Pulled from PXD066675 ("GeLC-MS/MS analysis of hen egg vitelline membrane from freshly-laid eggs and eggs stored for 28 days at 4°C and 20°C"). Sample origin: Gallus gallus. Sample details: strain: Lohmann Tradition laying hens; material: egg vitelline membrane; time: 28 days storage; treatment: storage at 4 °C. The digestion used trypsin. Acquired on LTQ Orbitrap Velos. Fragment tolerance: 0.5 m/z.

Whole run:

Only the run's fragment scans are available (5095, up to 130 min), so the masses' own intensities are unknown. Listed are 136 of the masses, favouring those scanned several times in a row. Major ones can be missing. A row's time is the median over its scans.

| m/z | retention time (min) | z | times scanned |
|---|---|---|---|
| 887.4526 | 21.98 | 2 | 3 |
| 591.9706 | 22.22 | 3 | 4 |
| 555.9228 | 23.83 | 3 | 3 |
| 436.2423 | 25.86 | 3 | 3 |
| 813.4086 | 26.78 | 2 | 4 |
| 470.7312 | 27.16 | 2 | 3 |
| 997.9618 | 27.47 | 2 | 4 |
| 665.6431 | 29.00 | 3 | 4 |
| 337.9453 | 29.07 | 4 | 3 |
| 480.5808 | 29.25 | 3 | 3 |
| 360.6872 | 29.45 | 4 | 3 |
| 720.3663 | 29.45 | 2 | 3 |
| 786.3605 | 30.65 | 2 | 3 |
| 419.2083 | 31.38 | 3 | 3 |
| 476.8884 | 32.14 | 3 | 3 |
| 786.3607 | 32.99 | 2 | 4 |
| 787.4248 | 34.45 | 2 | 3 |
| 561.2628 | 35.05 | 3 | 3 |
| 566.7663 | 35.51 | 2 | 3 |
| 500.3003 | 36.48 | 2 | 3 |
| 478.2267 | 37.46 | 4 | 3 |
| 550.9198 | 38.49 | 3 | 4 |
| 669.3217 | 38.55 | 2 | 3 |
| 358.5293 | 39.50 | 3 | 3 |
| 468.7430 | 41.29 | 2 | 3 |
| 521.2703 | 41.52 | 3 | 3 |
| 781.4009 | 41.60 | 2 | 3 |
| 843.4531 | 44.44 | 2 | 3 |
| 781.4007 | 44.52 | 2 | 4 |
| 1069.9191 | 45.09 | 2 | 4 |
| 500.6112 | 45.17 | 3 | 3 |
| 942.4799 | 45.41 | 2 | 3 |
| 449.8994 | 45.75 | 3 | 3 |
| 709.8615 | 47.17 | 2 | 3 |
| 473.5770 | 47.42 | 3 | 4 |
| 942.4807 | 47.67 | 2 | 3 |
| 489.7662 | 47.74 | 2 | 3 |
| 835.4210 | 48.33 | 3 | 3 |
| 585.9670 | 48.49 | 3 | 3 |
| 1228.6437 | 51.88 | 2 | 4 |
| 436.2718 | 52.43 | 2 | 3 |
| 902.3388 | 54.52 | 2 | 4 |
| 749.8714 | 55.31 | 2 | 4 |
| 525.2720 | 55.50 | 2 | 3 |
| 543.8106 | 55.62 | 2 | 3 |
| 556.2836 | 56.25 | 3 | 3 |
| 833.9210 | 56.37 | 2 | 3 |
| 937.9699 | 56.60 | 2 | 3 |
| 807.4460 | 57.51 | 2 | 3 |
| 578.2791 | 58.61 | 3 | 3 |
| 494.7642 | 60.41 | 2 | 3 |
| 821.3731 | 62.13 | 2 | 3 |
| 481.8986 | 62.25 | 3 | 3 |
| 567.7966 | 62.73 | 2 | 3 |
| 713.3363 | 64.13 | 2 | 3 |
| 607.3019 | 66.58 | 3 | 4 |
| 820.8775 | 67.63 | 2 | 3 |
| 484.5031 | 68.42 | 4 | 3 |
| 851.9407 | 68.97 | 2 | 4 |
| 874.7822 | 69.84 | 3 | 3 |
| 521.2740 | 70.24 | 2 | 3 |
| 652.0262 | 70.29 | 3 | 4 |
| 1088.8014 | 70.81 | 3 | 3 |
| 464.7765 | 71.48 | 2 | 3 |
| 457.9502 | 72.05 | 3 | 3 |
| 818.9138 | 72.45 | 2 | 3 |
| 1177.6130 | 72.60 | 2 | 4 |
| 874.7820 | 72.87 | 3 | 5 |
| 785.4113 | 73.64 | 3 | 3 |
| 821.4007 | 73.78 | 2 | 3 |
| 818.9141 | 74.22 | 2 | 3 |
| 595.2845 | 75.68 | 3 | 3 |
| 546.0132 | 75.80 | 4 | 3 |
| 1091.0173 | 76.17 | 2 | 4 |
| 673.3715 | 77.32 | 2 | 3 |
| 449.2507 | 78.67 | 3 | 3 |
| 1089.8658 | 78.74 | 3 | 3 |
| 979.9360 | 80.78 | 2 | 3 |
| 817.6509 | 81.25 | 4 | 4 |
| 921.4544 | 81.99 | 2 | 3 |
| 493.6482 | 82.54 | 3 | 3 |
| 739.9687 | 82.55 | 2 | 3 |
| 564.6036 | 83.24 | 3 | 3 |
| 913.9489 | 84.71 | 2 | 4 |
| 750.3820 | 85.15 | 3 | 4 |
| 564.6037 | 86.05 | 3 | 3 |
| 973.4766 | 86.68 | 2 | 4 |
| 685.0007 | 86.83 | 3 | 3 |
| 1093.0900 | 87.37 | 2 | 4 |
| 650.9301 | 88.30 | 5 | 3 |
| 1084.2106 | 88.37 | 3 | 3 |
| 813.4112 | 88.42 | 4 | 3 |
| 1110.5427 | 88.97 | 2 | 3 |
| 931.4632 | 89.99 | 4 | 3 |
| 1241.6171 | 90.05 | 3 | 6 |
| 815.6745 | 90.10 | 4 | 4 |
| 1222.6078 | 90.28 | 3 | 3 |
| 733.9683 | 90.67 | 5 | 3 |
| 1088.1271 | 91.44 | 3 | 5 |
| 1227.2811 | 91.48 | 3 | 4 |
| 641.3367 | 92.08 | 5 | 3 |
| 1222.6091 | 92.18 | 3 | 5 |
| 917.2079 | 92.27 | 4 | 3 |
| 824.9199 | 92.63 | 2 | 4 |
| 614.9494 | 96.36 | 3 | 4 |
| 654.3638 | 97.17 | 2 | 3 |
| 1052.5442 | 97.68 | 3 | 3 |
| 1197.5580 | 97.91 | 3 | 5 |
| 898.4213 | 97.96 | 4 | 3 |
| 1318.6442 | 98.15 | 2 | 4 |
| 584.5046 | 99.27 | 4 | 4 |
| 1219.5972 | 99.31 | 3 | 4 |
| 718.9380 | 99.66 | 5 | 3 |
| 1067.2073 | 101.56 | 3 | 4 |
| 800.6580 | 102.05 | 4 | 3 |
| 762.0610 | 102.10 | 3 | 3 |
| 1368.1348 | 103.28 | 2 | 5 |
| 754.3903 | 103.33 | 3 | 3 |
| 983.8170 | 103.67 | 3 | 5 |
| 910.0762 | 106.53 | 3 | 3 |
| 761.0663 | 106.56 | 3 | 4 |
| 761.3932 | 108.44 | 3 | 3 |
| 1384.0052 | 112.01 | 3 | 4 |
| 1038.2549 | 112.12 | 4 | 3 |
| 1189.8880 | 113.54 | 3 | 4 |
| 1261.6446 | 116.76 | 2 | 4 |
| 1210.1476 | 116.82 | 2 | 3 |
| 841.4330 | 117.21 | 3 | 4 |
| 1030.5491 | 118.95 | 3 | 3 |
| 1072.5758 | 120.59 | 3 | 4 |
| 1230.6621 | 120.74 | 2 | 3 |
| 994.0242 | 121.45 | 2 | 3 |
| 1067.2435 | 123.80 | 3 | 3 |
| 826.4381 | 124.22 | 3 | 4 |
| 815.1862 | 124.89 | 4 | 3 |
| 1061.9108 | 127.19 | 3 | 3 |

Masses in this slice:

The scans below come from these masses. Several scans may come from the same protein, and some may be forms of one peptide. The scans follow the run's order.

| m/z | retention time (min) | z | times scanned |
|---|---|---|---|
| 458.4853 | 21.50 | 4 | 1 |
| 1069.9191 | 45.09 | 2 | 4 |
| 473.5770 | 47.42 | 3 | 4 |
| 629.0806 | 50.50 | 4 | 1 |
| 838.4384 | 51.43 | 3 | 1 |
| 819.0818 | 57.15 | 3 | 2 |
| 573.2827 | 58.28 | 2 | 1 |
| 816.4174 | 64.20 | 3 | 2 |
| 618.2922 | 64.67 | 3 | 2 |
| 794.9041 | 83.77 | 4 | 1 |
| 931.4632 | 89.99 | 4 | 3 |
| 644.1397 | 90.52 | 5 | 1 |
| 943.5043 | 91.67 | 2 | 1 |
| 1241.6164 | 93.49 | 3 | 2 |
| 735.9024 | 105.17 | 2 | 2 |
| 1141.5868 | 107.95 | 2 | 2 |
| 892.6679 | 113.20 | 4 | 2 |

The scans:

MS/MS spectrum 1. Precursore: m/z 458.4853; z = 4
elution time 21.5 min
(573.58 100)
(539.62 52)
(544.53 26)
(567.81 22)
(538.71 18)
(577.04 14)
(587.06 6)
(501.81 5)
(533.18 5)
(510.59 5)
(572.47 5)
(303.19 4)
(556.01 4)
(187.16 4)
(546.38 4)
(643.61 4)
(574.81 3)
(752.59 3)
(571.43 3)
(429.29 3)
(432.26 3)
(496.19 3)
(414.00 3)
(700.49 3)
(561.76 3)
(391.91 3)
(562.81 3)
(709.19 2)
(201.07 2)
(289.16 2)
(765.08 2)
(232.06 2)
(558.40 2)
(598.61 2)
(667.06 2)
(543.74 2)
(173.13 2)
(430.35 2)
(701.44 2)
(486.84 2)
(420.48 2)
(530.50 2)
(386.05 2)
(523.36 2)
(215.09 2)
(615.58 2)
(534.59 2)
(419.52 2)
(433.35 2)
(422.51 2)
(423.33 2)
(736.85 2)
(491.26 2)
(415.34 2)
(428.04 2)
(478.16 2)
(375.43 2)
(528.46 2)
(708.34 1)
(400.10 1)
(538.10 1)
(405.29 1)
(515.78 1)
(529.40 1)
Peak assignments: nothing assigned
Candidates: unknown

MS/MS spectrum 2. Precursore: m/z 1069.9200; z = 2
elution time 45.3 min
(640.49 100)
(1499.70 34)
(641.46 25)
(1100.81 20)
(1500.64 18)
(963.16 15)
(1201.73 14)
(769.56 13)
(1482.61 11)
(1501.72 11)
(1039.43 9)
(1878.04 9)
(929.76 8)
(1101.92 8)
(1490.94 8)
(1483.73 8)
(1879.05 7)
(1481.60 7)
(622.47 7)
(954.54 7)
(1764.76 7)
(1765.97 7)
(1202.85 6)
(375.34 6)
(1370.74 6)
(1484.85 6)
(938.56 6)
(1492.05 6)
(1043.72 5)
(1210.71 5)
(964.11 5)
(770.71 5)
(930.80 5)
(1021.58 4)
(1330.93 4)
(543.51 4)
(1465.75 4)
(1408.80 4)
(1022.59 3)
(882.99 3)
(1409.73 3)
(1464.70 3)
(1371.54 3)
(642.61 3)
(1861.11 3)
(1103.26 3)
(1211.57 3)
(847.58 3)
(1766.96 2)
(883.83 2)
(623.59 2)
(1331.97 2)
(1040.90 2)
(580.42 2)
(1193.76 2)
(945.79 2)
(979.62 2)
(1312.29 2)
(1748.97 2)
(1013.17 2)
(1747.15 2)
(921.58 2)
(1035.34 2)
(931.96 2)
Peak assignments: y5 (543.51), y6 (640.49), y7 (769.56), y8 (929.76), y9 (1043.72), y10 (1100.81), y11 (1201.73), y12 (1330.93), y13 (1490.94), y15^2 (882.99), y16^2 (963.16), b7 (938.56), b8 (1039.43), b10 (1210.71), b11 (1370.74), b12 (1499.70), b16 (1878.04), y6-H2O (622.47), b8-H2O (1021.58), b12-H2O (1481.60), b12-NH3 (1482.61), y6 iso1 (641.46), y7 iso1 (770.71), y8 iso1 (930.80), y10 iso1 (1101.92), y11 iso1 (1202.85), b10 iso1 (1211.57), y12 iso1 (1331.97), b12-NH3 iso1 (1483.73), y13 iso1 (1492.05), b12 iso1 (1500.64), b16 iso1 (1879.05)
Candidates:
#1 DVC(cam)NC(cam)C(cam)ETGNC(cam)EPPALSR, 0.99

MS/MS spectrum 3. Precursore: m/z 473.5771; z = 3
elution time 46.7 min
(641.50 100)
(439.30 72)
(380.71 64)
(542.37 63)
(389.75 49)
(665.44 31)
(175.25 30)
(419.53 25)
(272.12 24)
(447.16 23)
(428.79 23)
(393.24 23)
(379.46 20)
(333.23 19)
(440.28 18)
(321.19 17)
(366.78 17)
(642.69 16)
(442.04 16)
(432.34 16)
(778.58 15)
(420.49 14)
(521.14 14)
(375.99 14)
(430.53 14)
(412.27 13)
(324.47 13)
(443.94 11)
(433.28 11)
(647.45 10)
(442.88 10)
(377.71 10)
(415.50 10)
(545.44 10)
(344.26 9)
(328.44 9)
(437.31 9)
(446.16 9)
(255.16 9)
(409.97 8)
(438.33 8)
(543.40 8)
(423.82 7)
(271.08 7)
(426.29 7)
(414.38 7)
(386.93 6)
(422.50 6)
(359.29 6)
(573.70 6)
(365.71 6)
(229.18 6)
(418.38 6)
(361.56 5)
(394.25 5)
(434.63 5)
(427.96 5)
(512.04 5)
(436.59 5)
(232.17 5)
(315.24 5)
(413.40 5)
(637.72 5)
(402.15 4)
Peak assignments: y1 (175.25), y2 (232.17), y3 (379.46), y4 (542.37), y5 (641.50), b6 (665.44), b6^2 (333.23), b7 (778.58), b7^2 (389.75), b8^2 (439.30), b9^2 (521.14), b4-H2O (432.34), b6-H2O (647.45), b6-H2O^2 (324.47), b8-H2O^2 (430.53), y4 iso1 (543.40), y5 iso1 (642.69)
Candidates:
#1 HNPTNTIVYFGR, 0.99

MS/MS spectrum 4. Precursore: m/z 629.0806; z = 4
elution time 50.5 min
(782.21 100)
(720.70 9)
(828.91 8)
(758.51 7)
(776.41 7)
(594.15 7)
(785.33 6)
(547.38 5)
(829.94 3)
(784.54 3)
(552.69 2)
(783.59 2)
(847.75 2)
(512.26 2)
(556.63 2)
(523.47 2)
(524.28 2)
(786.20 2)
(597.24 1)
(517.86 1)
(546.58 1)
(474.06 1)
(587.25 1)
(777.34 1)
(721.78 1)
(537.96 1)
Peak assignments: y12^2 (720.70), y13^2 (784.54), b8 (776.41), b15^2 (782.21), b8-H2O (758.51), b8 iso1 (777.34)
Candidates:
#1 (cam)-AVAGSHPVAVQC(cam)QEAQLVVTVHR, 0.20
#2 AVAGSH(cam)PVAVQC(cam)QEAQLVVTVHR, 0.15
These differ only in where the modification sits.

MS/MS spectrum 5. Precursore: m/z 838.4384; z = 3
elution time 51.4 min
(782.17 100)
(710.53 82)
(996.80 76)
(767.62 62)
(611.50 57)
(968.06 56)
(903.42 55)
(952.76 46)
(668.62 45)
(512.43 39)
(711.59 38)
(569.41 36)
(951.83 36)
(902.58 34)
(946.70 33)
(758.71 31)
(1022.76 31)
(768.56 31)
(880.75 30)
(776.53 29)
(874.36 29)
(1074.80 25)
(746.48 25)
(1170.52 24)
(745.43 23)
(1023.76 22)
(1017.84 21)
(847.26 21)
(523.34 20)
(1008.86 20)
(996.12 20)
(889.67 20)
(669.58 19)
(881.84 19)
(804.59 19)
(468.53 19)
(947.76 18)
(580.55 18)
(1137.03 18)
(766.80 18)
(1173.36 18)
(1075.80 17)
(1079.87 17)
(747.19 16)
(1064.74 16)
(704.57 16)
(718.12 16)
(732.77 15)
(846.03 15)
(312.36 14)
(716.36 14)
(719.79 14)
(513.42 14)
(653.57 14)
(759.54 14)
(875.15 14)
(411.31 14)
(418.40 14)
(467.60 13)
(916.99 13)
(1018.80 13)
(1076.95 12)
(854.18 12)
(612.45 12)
Peak assignments: y2 (312.36), y3 (411.31), y4 (512.43), y5 (611.50), y6 (710.53), y8 (951.83), y9 (1022.76), y17^2 (996.12), y18^2 (1064.74), y20^2 (1137.03), b6 (523.34), b10 (889.67), b13^2 (653.57), b14^2 (746.48), b16^2 (846.03), b17^2 (902.58), b22^2 (1170.52), b12-H2O^2 (580.55), b15^2 or y21^3 (782.17), y4 iso1 (513.42), y5 iso1 (612.45), y6 iso1 (711.59), y9 iso1 (1023.76)
Candidates:
#1 AVAGSHPVAVQC(cam)QE(cam)AQLVVTVHR, 0.35
#2 AVAGSH(cam)PVAVQC(cam)QEAQLVVTVHR, 0.15
#3 (cam)-AVAGSHPVAVQC(cam)QEAQLVVTVHR, 0.05
These differ only in where the modification sits.

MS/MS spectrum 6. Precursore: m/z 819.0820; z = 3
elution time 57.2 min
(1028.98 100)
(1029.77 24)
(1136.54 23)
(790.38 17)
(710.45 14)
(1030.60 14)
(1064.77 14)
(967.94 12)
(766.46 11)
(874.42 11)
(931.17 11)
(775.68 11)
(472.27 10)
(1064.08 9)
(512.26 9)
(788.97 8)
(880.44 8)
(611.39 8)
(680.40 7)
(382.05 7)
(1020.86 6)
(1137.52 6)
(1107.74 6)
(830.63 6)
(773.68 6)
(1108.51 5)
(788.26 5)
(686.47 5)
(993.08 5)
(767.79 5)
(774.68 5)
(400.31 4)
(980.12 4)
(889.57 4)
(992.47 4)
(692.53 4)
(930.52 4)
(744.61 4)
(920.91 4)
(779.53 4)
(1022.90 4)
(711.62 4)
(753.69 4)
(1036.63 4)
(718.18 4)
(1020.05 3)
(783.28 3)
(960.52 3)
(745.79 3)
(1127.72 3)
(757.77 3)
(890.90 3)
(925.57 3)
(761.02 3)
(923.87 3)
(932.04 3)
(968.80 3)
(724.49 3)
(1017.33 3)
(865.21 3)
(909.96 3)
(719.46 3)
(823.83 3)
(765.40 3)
Peak assignments: y4 (472.27), y12^2 (692.53), y14^2 (830.63), y16^2 (930.52), y17^2 (980.12), y18^2 (1028.98), y19^2 (1064.08), y20^2 (1107.74), y21^2 (1136.54), y22^3 (790.38), b5 (400.31)
Candidates:
#1 SPGSAPVTVIYNNNNRPSDIPSR, 0.99

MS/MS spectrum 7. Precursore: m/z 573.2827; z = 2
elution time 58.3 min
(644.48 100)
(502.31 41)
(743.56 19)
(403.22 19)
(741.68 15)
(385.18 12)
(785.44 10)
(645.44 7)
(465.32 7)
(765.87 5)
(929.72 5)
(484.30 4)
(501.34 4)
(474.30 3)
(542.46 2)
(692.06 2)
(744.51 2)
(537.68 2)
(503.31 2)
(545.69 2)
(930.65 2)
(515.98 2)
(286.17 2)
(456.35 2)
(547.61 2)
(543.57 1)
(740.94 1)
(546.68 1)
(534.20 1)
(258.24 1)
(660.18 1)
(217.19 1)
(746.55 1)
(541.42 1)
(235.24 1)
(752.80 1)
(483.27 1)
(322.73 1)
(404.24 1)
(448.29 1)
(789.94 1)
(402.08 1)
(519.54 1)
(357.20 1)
Peak assignments: y6 (644.48), y7 (743.56), y8 (929.72), y8^2 (465.32), b3 (403.22), b4 (502.31), b3-H2O (385.18), b4-H2O (484.30), a4 (474.30), b3 iso1 (404.24), b4 iso1 (503.31), y6 iso1 (645.44), y7 iso1 (744.51), y8 iso1 (930.65)
Candidates:
#1 N(deam)TWVPVEGSR, 0.98

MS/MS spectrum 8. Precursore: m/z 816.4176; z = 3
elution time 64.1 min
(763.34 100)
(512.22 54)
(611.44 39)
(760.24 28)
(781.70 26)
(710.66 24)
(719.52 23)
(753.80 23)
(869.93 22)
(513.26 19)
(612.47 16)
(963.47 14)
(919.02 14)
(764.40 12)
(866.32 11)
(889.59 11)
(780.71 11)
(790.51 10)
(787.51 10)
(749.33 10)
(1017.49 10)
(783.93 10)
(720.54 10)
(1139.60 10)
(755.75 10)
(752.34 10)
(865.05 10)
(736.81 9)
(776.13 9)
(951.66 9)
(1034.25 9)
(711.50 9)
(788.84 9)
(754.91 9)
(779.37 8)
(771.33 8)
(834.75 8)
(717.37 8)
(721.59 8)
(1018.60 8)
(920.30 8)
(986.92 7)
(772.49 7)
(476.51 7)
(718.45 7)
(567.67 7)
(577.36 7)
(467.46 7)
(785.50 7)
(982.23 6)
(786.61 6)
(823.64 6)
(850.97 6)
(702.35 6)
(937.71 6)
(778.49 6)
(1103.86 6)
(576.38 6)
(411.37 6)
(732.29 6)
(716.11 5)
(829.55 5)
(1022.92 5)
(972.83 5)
Peak assignments: y3 (411.37), y4 (512.22), y5 (611.44), y6 (710.66), y7 (823.64), y8 (951.66), y8^2 (476.51), y12^2 (716.11), y14^2 (829.55), y15^2 (865.05), y17^2 (963.47), y19^3 (717.37), y20^2 (1103.86), b8 (719.52), b9 (790.51), b10 (889.59), b11 (1017.49), b15^2 (749.33), b18^2 (919.02), y4 iso1 (513.26), y5 iso1 (612.47), y6 iso1 (711.50), b8 iso1 (720.54), b11 iso1 (1018.60)
Candidates:
#1 AVAGSHPVAVQC(triox)QEAQLVVTVHR, 0.85

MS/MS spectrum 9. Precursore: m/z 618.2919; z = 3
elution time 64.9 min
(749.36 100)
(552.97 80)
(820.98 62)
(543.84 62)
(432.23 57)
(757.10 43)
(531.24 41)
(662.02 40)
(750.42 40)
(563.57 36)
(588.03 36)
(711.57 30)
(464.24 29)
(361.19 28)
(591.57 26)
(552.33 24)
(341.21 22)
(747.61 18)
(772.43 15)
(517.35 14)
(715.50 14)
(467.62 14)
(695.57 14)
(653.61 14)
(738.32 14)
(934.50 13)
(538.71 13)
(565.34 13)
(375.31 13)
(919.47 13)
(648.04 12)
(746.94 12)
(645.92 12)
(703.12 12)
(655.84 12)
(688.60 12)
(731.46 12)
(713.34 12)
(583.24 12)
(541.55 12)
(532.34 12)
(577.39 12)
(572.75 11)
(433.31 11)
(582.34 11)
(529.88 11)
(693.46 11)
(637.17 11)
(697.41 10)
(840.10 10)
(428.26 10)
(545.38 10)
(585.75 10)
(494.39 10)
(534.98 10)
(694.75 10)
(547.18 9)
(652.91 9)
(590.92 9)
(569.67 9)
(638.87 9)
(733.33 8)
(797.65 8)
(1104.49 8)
Peak assignments: nothing assigned
Candidates: none found

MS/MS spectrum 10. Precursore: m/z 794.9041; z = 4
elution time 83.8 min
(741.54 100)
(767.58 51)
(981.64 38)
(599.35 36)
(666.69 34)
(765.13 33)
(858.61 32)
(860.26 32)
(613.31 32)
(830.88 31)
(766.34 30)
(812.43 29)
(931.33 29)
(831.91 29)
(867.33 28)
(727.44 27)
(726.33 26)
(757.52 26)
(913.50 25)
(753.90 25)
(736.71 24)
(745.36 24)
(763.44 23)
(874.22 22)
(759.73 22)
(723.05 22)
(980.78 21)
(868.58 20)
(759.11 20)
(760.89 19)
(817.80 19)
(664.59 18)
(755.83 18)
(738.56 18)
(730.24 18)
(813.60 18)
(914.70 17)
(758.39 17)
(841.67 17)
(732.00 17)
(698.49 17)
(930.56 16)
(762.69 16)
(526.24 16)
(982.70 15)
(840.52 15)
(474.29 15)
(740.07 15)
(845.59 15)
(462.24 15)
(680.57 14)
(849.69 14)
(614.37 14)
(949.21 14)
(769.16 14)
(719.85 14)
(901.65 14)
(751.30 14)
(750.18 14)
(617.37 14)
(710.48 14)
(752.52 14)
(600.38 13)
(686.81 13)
Peak assignments: y4 (462.24), y5 (599.35), y6 (698.49), y7 (812.43), b5 (617.37), b6 (745.36), b7 (858.61), b12^2 (666.69), b15^2 (830.88), b17^2 (930.56), b7-H2O (840.52), y5 iso1 (600.38), y7 iso1 (813.60)
Candidates:
#1 VVRFDKLPGFGDSIEAQC(cam)GTSVNVHSSLR as its M+1 isotope, 0.75
#2 VVRFDKLPGFGDSIEAQC(cam)GTSVDVHSSLR, 0.10
The evidence is split between these peptides.

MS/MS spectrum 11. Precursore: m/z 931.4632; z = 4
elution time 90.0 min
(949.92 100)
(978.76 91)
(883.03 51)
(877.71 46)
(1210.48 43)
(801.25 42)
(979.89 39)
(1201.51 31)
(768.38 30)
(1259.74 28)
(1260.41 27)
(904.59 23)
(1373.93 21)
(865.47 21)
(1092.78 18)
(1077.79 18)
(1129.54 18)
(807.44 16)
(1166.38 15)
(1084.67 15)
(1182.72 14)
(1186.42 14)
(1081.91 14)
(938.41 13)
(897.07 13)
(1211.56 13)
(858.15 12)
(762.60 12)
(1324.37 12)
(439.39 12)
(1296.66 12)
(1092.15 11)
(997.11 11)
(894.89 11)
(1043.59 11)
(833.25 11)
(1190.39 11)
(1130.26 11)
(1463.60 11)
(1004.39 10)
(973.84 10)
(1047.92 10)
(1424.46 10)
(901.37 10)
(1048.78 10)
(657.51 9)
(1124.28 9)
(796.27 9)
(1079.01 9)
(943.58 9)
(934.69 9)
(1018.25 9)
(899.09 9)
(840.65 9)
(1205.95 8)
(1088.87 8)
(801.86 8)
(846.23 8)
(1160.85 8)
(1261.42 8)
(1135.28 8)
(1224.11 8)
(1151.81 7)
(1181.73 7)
Peak assignments: y7 (877.71), y7^2 (439.39), y8 (978.76), y9 (1077.79), y10 (1205.95), b20^2 (1088.87), b22^2 (1160.85), b23^2 (1210.48), b23^3 (807.44), b24^2 (1259.74), b25^3 (883.03), b27^3 (949.92), y6-H2O (762.60), b22-H2O^2 (1151.81), b23-H2O^2 (1201.51), b28-H2O^2 (1463.60), y8 iso1 (979.89)
Candidates:
#1 HSSLNAAH(cam)NTVTFAAGLHEC(cam)GSVVQVTPDTLIYR, 0.10
#2 H(cam)SSLNAAHNTVTFAAGLHEC(cam)GSVVQVTPDTLIYR, 0.10
#3 HSSLNAAHNTVTFAAGLH(cam)EC(cam)GSVVQVTPDTLIYR, 0.05
#4 (cam)-HSSLNAAHNTVTFAAGLHEC(cam)GSVVQVTPDTLIYR, 0.05
These differ only in where the modification sits.

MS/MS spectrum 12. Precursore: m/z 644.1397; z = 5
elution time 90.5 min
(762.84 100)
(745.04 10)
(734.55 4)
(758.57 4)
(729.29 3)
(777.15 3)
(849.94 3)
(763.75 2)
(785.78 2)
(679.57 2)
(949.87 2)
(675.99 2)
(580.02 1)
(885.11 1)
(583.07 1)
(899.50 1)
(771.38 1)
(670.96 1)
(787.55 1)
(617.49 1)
Peak assignments: y15^2 (849.94)
Candidates:
#1 AVAGSHPVAVQC(pam)QEAQLVVTVHRDLFGTGR, 0.30

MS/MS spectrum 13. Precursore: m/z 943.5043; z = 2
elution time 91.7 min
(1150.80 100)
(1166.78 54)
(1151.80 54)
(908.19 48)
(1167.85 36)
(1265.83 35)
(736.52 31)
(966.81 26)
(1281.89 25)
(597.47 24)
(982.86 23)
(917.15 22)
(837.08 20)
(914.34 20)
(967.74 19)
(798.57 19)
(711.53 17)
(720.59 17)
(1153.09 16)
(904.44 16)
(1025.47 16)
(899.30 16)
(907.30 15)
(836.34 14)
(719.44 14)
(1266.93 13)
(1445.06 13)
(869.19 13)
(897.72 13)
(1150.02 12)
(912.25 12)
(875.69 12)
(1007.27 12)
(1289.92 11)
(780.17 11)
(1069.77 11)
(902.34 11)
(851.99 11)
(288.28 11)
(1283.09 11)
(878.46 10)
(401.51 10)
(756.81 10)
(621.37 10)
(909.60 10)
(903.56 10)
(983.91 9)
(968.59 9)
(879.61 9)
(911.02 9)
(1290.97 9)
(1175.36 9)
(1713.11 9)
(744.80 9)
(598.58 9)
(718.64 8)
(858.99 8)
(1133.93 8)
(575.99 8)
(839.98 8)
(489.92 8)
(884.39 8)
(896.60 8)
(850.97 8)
Peak assignments: nothing assigned
Candidates: not identified

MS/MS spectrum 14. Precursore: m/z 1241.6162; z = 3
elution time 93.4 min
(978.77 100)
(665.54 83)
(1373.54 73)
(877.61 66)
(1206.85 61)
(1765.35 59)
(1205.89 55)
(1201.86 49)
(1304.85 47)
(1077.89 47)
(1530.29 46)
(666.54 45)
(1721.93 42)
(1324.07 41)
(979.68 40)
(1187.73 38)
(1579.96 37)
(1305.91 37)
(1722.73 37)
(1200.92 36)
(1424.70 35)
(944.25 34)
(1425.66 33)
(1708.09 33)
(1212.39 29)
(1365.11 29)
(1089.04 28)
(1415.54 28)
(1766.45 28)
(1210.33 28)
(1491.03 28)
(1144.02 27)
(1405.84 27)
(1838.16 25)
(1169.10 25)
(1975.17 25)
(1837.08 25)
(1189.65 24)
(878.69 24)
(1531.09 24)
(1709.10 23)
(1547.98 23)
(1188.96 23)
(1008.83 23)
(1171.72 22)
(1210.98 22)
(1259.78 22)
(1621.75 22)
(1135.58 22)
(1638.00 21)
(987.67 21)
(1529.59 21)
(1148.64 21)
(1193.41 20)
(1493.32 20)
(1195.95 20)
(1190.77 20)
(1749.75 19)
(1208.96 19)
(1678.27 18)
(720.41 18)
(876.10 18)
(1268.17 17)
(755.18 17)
Peak assignments: y5 (665.54), y7 (877.61), y8 (978.77), y9 (1077.89), y10 (1205.89), y11 (1304.85), y13 (1491.03), y14 (1547.98), y15 (1708.09), y16 (1837.08), y17^2 (987.67), y21^2 (1144.02), y26^2 (1424.70), y27^2 (1493.32), y30^2 (1621.75), y31^2 (1678.27), y33^2 (1765.35), b11 (1189.65), b14^2 (755.18), b15 (1579.96), b18^2 (944.25), b19^2 (1008.83), b23^2 (1210.33), b24^2 (1259.78), b25^2 (1324.07), b26^2 (1373.54), b11-H2O (1171.72), b7-H2O or b20-H2O^3 (720.41), y5 iso1 (666.54), y7 iso1 (878.69), y8 iso1 (979.68), b11 iso1 (1190.77), y11 iso1 (1305.91), y15 iso1 (1709.10), y16 iso1 (1838.16)
Candidates:
#1 H(cam)SSLNAAHNTVTFAAGLHEC(cam)GSVVQVTPDTLIYR, 0.65
#2 HSSLNAAH(cam)NTVTFAAGLHEC(cam)GSVVQVTPDTLIYR, 0.10
These differ only in where the modification sits.

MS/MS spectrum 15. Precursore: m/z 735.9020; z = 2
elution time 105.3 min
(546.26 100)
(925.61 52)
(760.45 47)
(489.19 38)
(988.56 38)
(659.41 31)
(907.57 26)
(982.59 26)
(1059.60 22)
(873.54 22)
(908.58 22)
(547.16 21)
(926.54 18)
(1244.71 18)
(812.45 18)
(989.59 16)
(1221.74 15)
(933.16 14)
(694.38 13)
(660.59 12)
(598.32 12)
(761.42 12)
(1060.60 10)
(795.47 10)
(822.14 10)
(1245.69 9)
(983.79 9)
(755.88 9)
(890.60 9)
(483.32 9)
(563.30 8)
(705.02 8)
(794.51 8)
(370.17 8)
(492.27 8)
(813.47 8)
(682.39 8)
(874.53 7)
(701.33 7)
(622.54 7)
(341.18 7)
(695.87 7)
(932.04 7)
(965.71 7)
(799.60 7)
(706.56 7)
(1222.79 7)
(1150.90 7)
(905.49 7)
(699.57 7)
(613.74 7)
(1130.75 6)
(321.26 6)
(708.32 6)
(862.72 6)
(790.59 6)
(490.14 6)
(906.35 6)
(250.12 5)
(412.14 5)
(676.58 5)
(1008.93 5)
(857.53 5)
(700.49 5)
Peak assignments: y2 (250.12), y3 (321.26), y5 (489.19), y6 (546.26), y7 (659.41), y8 (760.45), y9 (873.54), y10 (988.56), y11 (1059.60), y12 (1130.75), y13 (1244.71), b3 (341.18), b5 (483.32), b6 (598.32), b8 (812.45), b9 (925.61), b10 (982.59), b13 (1221.74), b7-NH3 (694.38), b8-H2O (794.51), b8-NH3 (795.47), b9-H2O (907.57), b10-NH3 (965.71), y5 iso1 (490.14), y6 iso1 (547.16), y7 iso1 (660.59), y8 iso1 (761.42), b8 iso1 (813.47), y9 iso1 (874.53), b9 iso1 (926.54), y10 iso1 (989.59), y11 iso1 (1060.60), b13 iso1 (1222.79), y13 iso1 (1245.69)
Candidates:
#1 LINAADLTLGPAACK, 0.99

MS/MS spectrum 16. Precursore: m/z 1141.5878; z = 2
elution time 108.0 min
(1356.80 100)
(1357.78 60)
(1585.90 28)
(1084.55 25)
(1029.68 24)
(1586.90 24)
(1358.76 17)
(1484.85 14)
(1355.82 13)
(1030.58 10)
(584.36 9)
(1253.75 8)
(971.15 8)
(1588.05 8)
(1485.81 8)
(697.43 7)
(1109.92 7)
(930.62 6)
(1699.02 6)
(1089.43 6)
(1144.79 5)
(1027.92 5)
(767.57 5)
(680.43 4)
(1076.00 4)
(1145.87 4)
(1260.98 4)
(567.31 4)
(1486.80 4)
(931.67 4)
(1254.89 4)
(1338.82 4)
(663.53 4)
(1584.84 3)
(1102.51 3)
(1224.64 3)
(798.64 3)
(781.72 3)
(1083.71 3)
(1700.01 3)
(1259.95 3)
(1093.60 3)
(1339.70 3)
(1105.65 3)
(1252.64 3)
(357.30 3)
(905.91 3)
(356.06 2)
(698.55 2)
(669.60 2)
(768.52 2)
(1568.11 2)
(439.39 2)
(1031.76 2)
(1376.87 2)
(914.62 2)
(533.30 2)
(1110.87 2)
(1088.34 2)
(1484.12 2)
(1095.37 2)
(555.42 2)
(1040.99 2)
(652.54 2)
Peak assignments: y5 (533.30), y7 (767.57), y8 (930.62), y9 (1029.68), y10 (1144.79), y12 (1355.82), y17^2 (971.15), y19^2 (1084.55), b6 (698.55), b11 (1253.75), y6-NH3 (663.53), y12-NH3 (1338.82), b4-H2O (439.39), b5-H2O (567.31), b14-NH3 (1585.90), y7 iso1 (768.52), y8 iso1 (931.67), y9 iso1 (1030.58), y10 iso1 (1145.87), b11 iso1 (1254.89), y12-NH3 iso1 (1339.70), b14-NH3 iso1 (1586.90)
Candidates:
#1 DILDQITKPNDVYSFSLASR, 0.99

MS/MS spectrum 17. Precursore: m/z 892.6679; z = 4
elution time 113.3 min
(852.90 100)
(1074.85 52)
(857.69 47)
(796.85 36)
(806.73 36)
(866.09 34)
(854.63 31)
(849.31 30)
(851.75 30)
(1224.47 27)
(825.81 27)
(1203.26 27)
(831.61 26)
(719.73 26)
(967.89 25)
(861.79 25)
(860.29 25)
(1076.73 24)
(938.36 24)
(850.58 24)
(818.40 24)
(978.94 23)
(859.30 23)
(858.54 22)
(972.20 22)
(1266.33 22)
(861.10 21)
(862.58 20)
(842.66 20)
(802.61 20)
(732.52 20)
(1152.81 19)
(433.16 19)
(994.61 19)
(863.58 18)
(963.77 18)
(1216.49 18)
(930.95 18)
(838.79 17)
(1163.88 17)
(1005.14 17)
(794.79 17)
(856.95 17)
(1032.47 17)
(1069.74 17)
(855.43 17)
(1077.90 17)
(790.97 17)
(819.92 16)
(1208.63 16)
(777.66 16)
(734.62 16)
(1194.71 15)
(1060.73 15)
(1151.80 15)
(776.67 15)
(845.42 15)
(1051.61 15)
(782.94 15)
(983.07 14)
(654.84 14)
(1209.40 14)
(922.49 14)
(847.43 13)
Peak assignments: y22^2 (1203.26), b10 (1076.73), b23^2 (1208.63), b24^2 (1266.33), b10 iso1 (1077.90)
Candidates:
#1 LFVDSC(cam)VAALSPDGDSSPHYAIIDFNGC(cam)LVDGR, 0.90

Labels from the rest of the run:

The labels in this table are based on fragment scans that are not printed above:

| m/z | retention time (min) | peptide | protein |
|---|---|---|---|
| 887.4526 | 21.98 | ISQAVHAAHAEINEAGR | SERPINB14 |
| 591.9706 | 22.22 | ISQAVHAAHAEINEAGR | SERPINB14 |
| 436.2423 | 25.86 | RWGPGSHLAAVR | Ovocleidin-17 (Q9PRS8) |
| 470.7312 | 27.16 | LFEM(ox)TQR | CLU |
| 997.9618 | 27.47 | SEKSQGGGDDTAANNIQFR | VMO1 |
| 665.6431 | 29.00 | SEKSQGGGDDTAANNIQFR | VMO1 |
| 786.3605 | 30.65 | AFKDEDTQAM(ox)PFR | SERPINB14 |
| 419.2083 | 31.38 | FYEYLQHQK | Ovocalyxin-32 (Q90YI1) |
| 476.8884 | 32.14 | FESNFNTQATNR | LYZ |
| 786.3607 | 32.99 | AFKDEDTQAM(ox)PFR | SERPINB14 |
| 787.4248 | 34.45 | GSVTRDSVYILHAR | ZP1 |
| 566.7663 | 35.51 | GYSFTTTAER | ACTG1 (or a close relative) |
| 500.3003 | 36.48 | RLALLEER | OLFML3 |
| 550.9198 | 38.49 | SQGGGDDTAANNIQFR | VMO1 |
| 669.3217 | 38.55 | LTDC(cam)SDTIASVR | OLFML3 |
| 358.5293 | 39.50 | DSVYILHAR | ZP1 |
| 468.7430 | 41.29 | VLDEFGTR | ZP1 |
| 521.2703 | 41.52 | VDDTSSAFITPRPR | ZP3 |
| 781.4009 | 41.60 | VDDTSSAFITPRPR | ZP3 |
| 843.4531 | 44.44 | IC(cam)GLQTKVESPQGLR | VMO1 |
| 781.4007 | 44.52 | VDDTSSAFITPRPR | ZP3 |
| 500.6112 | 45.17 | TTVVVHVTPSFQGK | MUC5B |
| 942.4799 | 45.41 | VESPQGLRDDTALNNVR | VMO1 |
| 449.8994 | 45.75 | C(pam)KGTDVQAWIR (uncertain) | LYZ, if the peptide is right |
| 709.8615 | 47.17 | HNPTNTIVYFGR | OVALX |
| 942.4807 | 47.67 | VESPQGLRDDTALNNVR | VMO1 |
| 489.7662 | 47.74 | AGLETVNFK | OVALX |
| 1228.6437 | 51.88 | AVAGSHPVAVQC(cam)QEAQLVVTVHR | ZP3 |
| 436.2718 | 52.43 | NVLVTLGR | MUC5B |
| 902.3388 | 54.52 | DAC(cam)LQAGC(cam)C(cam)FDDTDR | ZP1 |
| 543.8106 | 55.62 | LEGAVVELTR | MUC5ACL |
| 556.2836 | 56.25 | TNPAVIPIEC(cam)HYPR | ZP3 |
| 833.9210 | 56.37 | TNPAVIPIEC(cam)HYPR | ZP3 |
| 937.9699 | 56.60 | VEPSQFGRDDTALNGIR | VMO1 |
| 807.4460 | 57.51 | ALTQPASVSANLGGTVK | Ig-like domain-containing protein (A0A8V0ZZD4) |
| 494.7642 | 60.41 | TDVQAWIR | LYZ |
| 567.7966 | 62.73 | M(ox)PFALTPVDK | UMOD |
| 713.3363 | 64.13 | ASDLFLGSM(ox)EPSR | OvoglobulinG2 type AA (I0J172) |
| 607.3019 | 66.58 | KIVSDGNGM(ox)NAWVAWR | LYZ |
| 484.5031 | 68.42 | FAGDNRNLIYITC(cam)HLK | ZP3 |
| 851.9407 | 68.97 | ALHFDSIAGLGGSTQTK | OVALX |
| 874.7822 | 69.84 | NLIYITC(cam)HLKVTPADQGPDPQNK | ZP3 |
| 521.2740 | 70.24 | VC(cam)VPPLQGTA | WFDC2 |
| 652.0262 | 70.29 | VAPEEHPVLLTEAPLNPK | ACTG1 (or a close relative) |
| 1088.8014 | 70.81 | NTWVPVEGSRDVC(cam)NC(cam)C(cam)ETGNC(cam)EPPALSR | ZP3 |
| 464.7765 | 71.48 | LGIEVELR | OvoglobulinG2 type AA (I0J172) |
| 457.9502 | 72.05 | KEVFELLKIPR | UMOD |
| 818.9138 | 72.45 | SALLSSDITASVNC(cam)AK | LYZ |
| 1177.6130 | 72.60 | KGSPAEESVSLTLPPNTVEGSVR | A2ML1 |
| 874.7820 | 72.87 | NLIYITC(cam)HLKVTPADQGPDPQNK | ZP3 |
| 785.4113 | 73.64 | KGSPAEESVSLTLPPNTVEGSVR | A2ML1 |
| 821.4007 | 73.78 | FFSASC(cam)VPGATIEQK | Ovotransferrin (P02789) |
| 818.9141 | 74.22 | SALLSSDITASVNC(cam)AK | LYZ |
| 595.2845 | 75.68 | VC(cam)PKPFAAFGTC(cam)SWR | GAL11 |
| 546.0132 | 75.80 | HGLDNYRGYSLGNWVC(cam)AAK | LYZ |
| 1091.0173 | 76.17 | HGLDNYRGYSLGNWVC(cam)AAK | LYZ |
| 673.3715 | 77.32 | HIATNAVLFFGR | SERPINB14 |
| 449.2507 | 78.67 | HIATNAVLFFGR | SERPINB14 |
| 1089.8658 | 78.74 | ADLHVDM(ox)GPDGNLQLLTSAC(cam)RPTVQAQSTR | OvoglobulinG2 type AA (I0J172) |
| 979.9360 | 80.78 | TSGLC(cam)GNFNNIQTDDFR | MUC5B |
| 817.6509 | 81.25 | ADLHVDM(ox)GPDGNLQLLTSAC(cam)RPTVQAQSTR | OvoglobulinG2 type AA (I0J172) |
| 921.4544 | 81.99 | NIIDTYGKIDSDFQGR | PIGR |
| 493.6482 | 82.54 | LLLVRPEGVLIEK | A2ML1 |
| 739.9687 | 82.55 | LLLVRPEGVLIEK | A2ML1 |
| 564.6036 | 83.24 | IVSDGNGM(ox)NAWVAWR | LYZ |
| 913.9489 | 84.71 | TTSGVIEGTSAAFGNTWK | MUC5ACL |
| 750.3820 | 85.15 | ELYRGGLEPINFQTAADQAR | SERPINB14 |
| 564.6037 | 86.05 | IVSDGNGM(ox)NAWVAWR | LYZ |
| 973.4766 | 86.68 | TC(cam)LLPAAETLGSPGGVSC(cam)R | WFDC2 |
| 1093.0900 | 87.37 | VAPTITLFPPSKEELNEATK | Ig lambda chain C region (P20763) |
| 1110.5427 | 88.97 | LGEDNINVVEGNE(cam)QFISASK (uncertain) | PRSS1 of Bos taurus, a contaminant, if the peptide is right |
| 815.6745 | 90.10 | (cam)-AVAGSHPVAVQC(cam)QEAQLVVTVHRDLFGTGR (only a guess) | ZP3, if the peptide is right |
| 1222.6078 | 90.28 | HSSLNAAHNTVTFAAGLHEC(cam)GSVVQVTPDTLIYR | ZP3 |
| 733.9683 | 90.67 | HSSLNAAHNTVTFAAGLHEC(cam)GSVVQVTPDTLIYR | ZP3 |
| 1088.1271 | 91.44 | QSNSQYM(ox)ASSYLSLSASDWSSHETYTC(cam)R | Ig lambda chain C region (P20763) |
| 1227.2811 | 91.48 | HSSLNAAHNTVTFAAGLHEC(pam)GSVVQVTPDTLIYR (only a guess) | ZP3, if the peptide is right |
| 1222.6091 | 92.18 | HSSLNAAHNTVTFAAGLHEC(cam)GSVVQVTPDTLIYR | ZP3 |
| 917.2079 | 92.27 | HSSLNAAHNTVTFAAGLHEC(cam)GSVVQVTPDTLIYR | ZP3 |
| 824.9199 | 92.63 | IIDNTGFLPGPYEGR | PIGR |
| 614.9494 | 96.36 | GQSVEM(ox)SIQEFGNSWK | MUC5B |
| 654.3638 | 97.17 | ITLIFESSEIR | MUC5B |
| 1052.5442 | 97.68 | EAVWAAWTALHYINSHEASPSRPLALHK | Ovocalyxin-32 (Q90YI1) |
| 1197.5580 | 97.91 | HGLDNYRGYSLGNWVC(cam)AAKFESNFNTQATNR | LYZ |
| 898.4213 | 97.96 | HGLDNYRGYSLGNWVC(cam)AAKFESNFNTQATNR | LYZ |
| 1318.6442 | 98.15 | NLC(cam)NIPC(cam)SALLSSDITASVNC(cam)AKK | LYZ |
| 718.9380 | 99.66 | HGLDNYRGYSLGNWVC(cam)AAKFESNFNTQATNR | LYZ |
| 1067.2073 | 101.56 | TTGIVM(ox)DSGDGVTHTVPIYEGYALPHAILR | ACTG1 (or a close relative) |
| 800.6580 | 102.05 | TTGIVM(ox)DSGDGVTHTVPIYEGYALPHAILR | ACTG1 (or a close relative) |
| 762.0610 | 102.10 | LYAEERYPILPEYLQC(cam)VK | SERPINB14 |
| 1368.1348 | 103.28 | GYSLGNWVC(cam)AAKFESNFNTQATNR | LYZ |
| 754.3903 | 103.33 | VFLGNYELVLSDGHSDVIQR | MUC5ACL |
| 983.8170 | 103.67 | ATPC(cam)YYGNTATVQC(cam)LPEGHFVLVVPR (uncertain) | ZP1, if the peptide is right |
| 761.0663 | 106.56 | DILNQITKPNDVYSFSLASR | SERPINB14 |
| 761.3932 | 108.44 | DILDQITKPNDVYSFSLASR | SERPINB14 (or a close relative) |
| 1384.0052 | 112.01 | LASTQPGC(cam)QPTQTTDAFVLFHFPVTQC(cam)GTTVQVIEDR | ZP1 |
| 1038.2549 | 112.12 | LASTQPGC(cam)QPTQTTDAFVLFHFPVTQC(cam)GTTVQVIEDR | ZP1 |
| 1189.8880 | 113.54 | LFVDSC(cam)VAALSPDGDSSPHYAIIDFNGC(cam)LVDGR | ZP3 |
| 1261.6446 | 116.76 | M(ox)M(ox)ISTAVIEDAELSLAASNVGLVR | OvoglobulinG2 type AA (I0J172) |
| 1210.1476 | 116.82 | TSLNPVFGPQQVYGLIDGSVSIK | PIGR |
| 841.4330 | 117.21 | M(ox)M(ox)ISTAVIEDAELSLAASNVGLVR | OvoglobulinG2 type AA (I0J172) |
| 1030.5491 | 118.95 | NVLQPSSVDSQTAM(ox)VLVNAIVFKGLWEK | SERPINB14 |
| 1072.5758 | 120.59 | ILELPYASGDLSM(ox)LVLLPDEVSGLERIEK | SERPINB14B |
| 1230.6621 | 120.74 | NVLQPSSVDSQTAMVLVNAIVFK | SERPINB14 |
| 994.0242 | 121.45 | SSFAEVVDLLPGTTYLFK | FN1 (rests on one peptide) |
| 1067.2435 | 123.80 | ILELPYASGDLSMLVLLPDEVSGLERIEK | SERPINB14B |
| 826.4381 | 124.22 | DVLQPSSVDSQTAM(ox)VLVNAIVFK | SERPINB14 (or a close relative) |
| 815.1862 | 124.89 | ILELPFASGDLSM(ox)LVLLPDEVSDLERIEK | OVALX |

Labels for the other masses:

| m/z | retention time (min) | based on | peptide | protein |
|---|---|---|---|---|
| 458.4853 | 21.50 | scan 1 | not assigned | - |
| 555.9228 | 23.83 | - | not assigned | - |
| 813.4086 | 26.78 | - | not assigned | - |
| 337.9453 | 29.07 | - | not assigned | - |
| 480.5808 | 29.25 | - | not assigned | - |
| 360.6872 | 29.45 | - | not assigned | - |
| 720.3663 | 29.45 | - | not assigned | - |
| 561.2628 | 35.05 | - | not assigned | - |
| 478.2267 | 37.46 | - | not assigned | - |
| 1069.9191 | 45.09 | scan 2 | DVC(cam)NC(cam)C(cam)ETGNC(cam)EPPALSR | ZP3 |
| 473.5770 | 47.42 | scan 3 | HNPTNTIVYFGR | OVALX |
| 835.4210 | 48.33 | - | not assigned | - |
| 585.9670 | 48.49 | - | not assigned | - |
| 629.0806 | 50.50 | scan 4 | (cam)-AVAGSHPVAVQC(cam)QEAQLVVTVHR (only a guess) | ZP3, if the peptide is right |
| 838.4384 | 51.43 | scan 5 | AVAGSHPVAVQC(cam)QE(cam)AQLVVTVHR (only a guess) | ZP3, if the peptide is right |
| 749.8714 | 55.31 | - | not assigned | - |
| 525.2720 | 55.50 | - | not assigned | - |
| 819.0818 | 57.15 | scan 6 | SPGSAPVTVIYNNNNRPSDIPSR | Ig-like domain-containing protein (A0A8V0ZZH6) |
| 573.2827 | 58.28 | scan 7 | N(deam)TWVPVEGSR | ZP3 |
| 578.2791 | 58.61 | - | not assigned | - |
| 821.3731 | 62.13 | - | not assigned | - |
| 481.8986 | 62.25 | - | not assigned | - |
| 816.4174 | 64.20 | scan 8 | AVAGSHPVAVQC(triox)QEAQLVVTVHR | ZP3 |
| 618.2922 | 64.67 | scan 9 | not assigned | - |
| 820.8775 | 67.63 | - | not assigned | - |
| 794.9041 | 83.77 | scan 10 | VVRFDKLPGFGDSIEAQC(cam)GTSVNVHSSLR as its M+1 isotope (uncertain) | SERPINB14, if the peptide is right |
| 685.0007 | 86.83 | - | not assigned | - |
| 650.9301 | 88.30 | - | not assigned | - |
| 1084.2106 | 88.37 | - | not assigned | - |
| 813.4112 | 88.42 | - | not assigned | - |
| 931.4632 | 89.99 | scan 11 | HSSLNAAH(cam)NTVTFAAGLHEC(cam)GSVVQVTPDTLIYR (only a guess) | ZP3, if the peptide is right |
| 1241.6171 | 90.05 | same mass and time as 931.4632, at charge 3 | HSSLNAAH(cam)NTVTFAAGLHEC(cam)GSVVQVTPDTLIYR (only a guess) | ZP3, if the peptide is right |
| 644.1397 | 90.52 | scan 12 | AVAGSHPVAVQC(pam)QEAQLVVTVHRDLFGTGR (only a guess) | ZP3, if the peptide is right |
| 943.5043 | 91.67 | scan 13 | not assigned | - |
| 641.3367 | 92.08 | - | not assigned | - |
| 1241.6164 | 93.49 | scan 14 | H(cam)SSLNAAHNTVTFAAGLHEC(cam)GSVVQVTPDTLIYR (uncertain) | ZP3, if the peptide is right |
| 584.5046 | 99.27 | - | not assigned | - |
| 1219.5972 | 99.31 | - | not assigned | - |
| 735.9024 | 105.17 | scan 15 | LINAADLTLGPAACK | ZP3 |
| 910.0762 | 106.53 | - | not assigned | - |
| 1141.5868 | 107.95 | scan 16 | DILDQITKPNDVYSFSLASR | SERPINB14 (or a close relative) |
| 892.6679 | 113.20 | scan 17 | LFVDSC(cam)VAALSPDGDSSPHYAIIDFNGC(cam)LVDGR | ZP3 |
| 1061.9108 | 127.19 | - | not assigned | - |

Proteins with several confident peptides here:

- Scans 2, 7, 8, 15 and 17: 5 peptides of Zona pellucida sperm-binding protein 3 (ZP3, P79762). These scans cover residues 47-69, 77-91, 224-256 and 320-347 of its 437 residues. Scans 4, 5, 11, 12 and 14 may belong here too.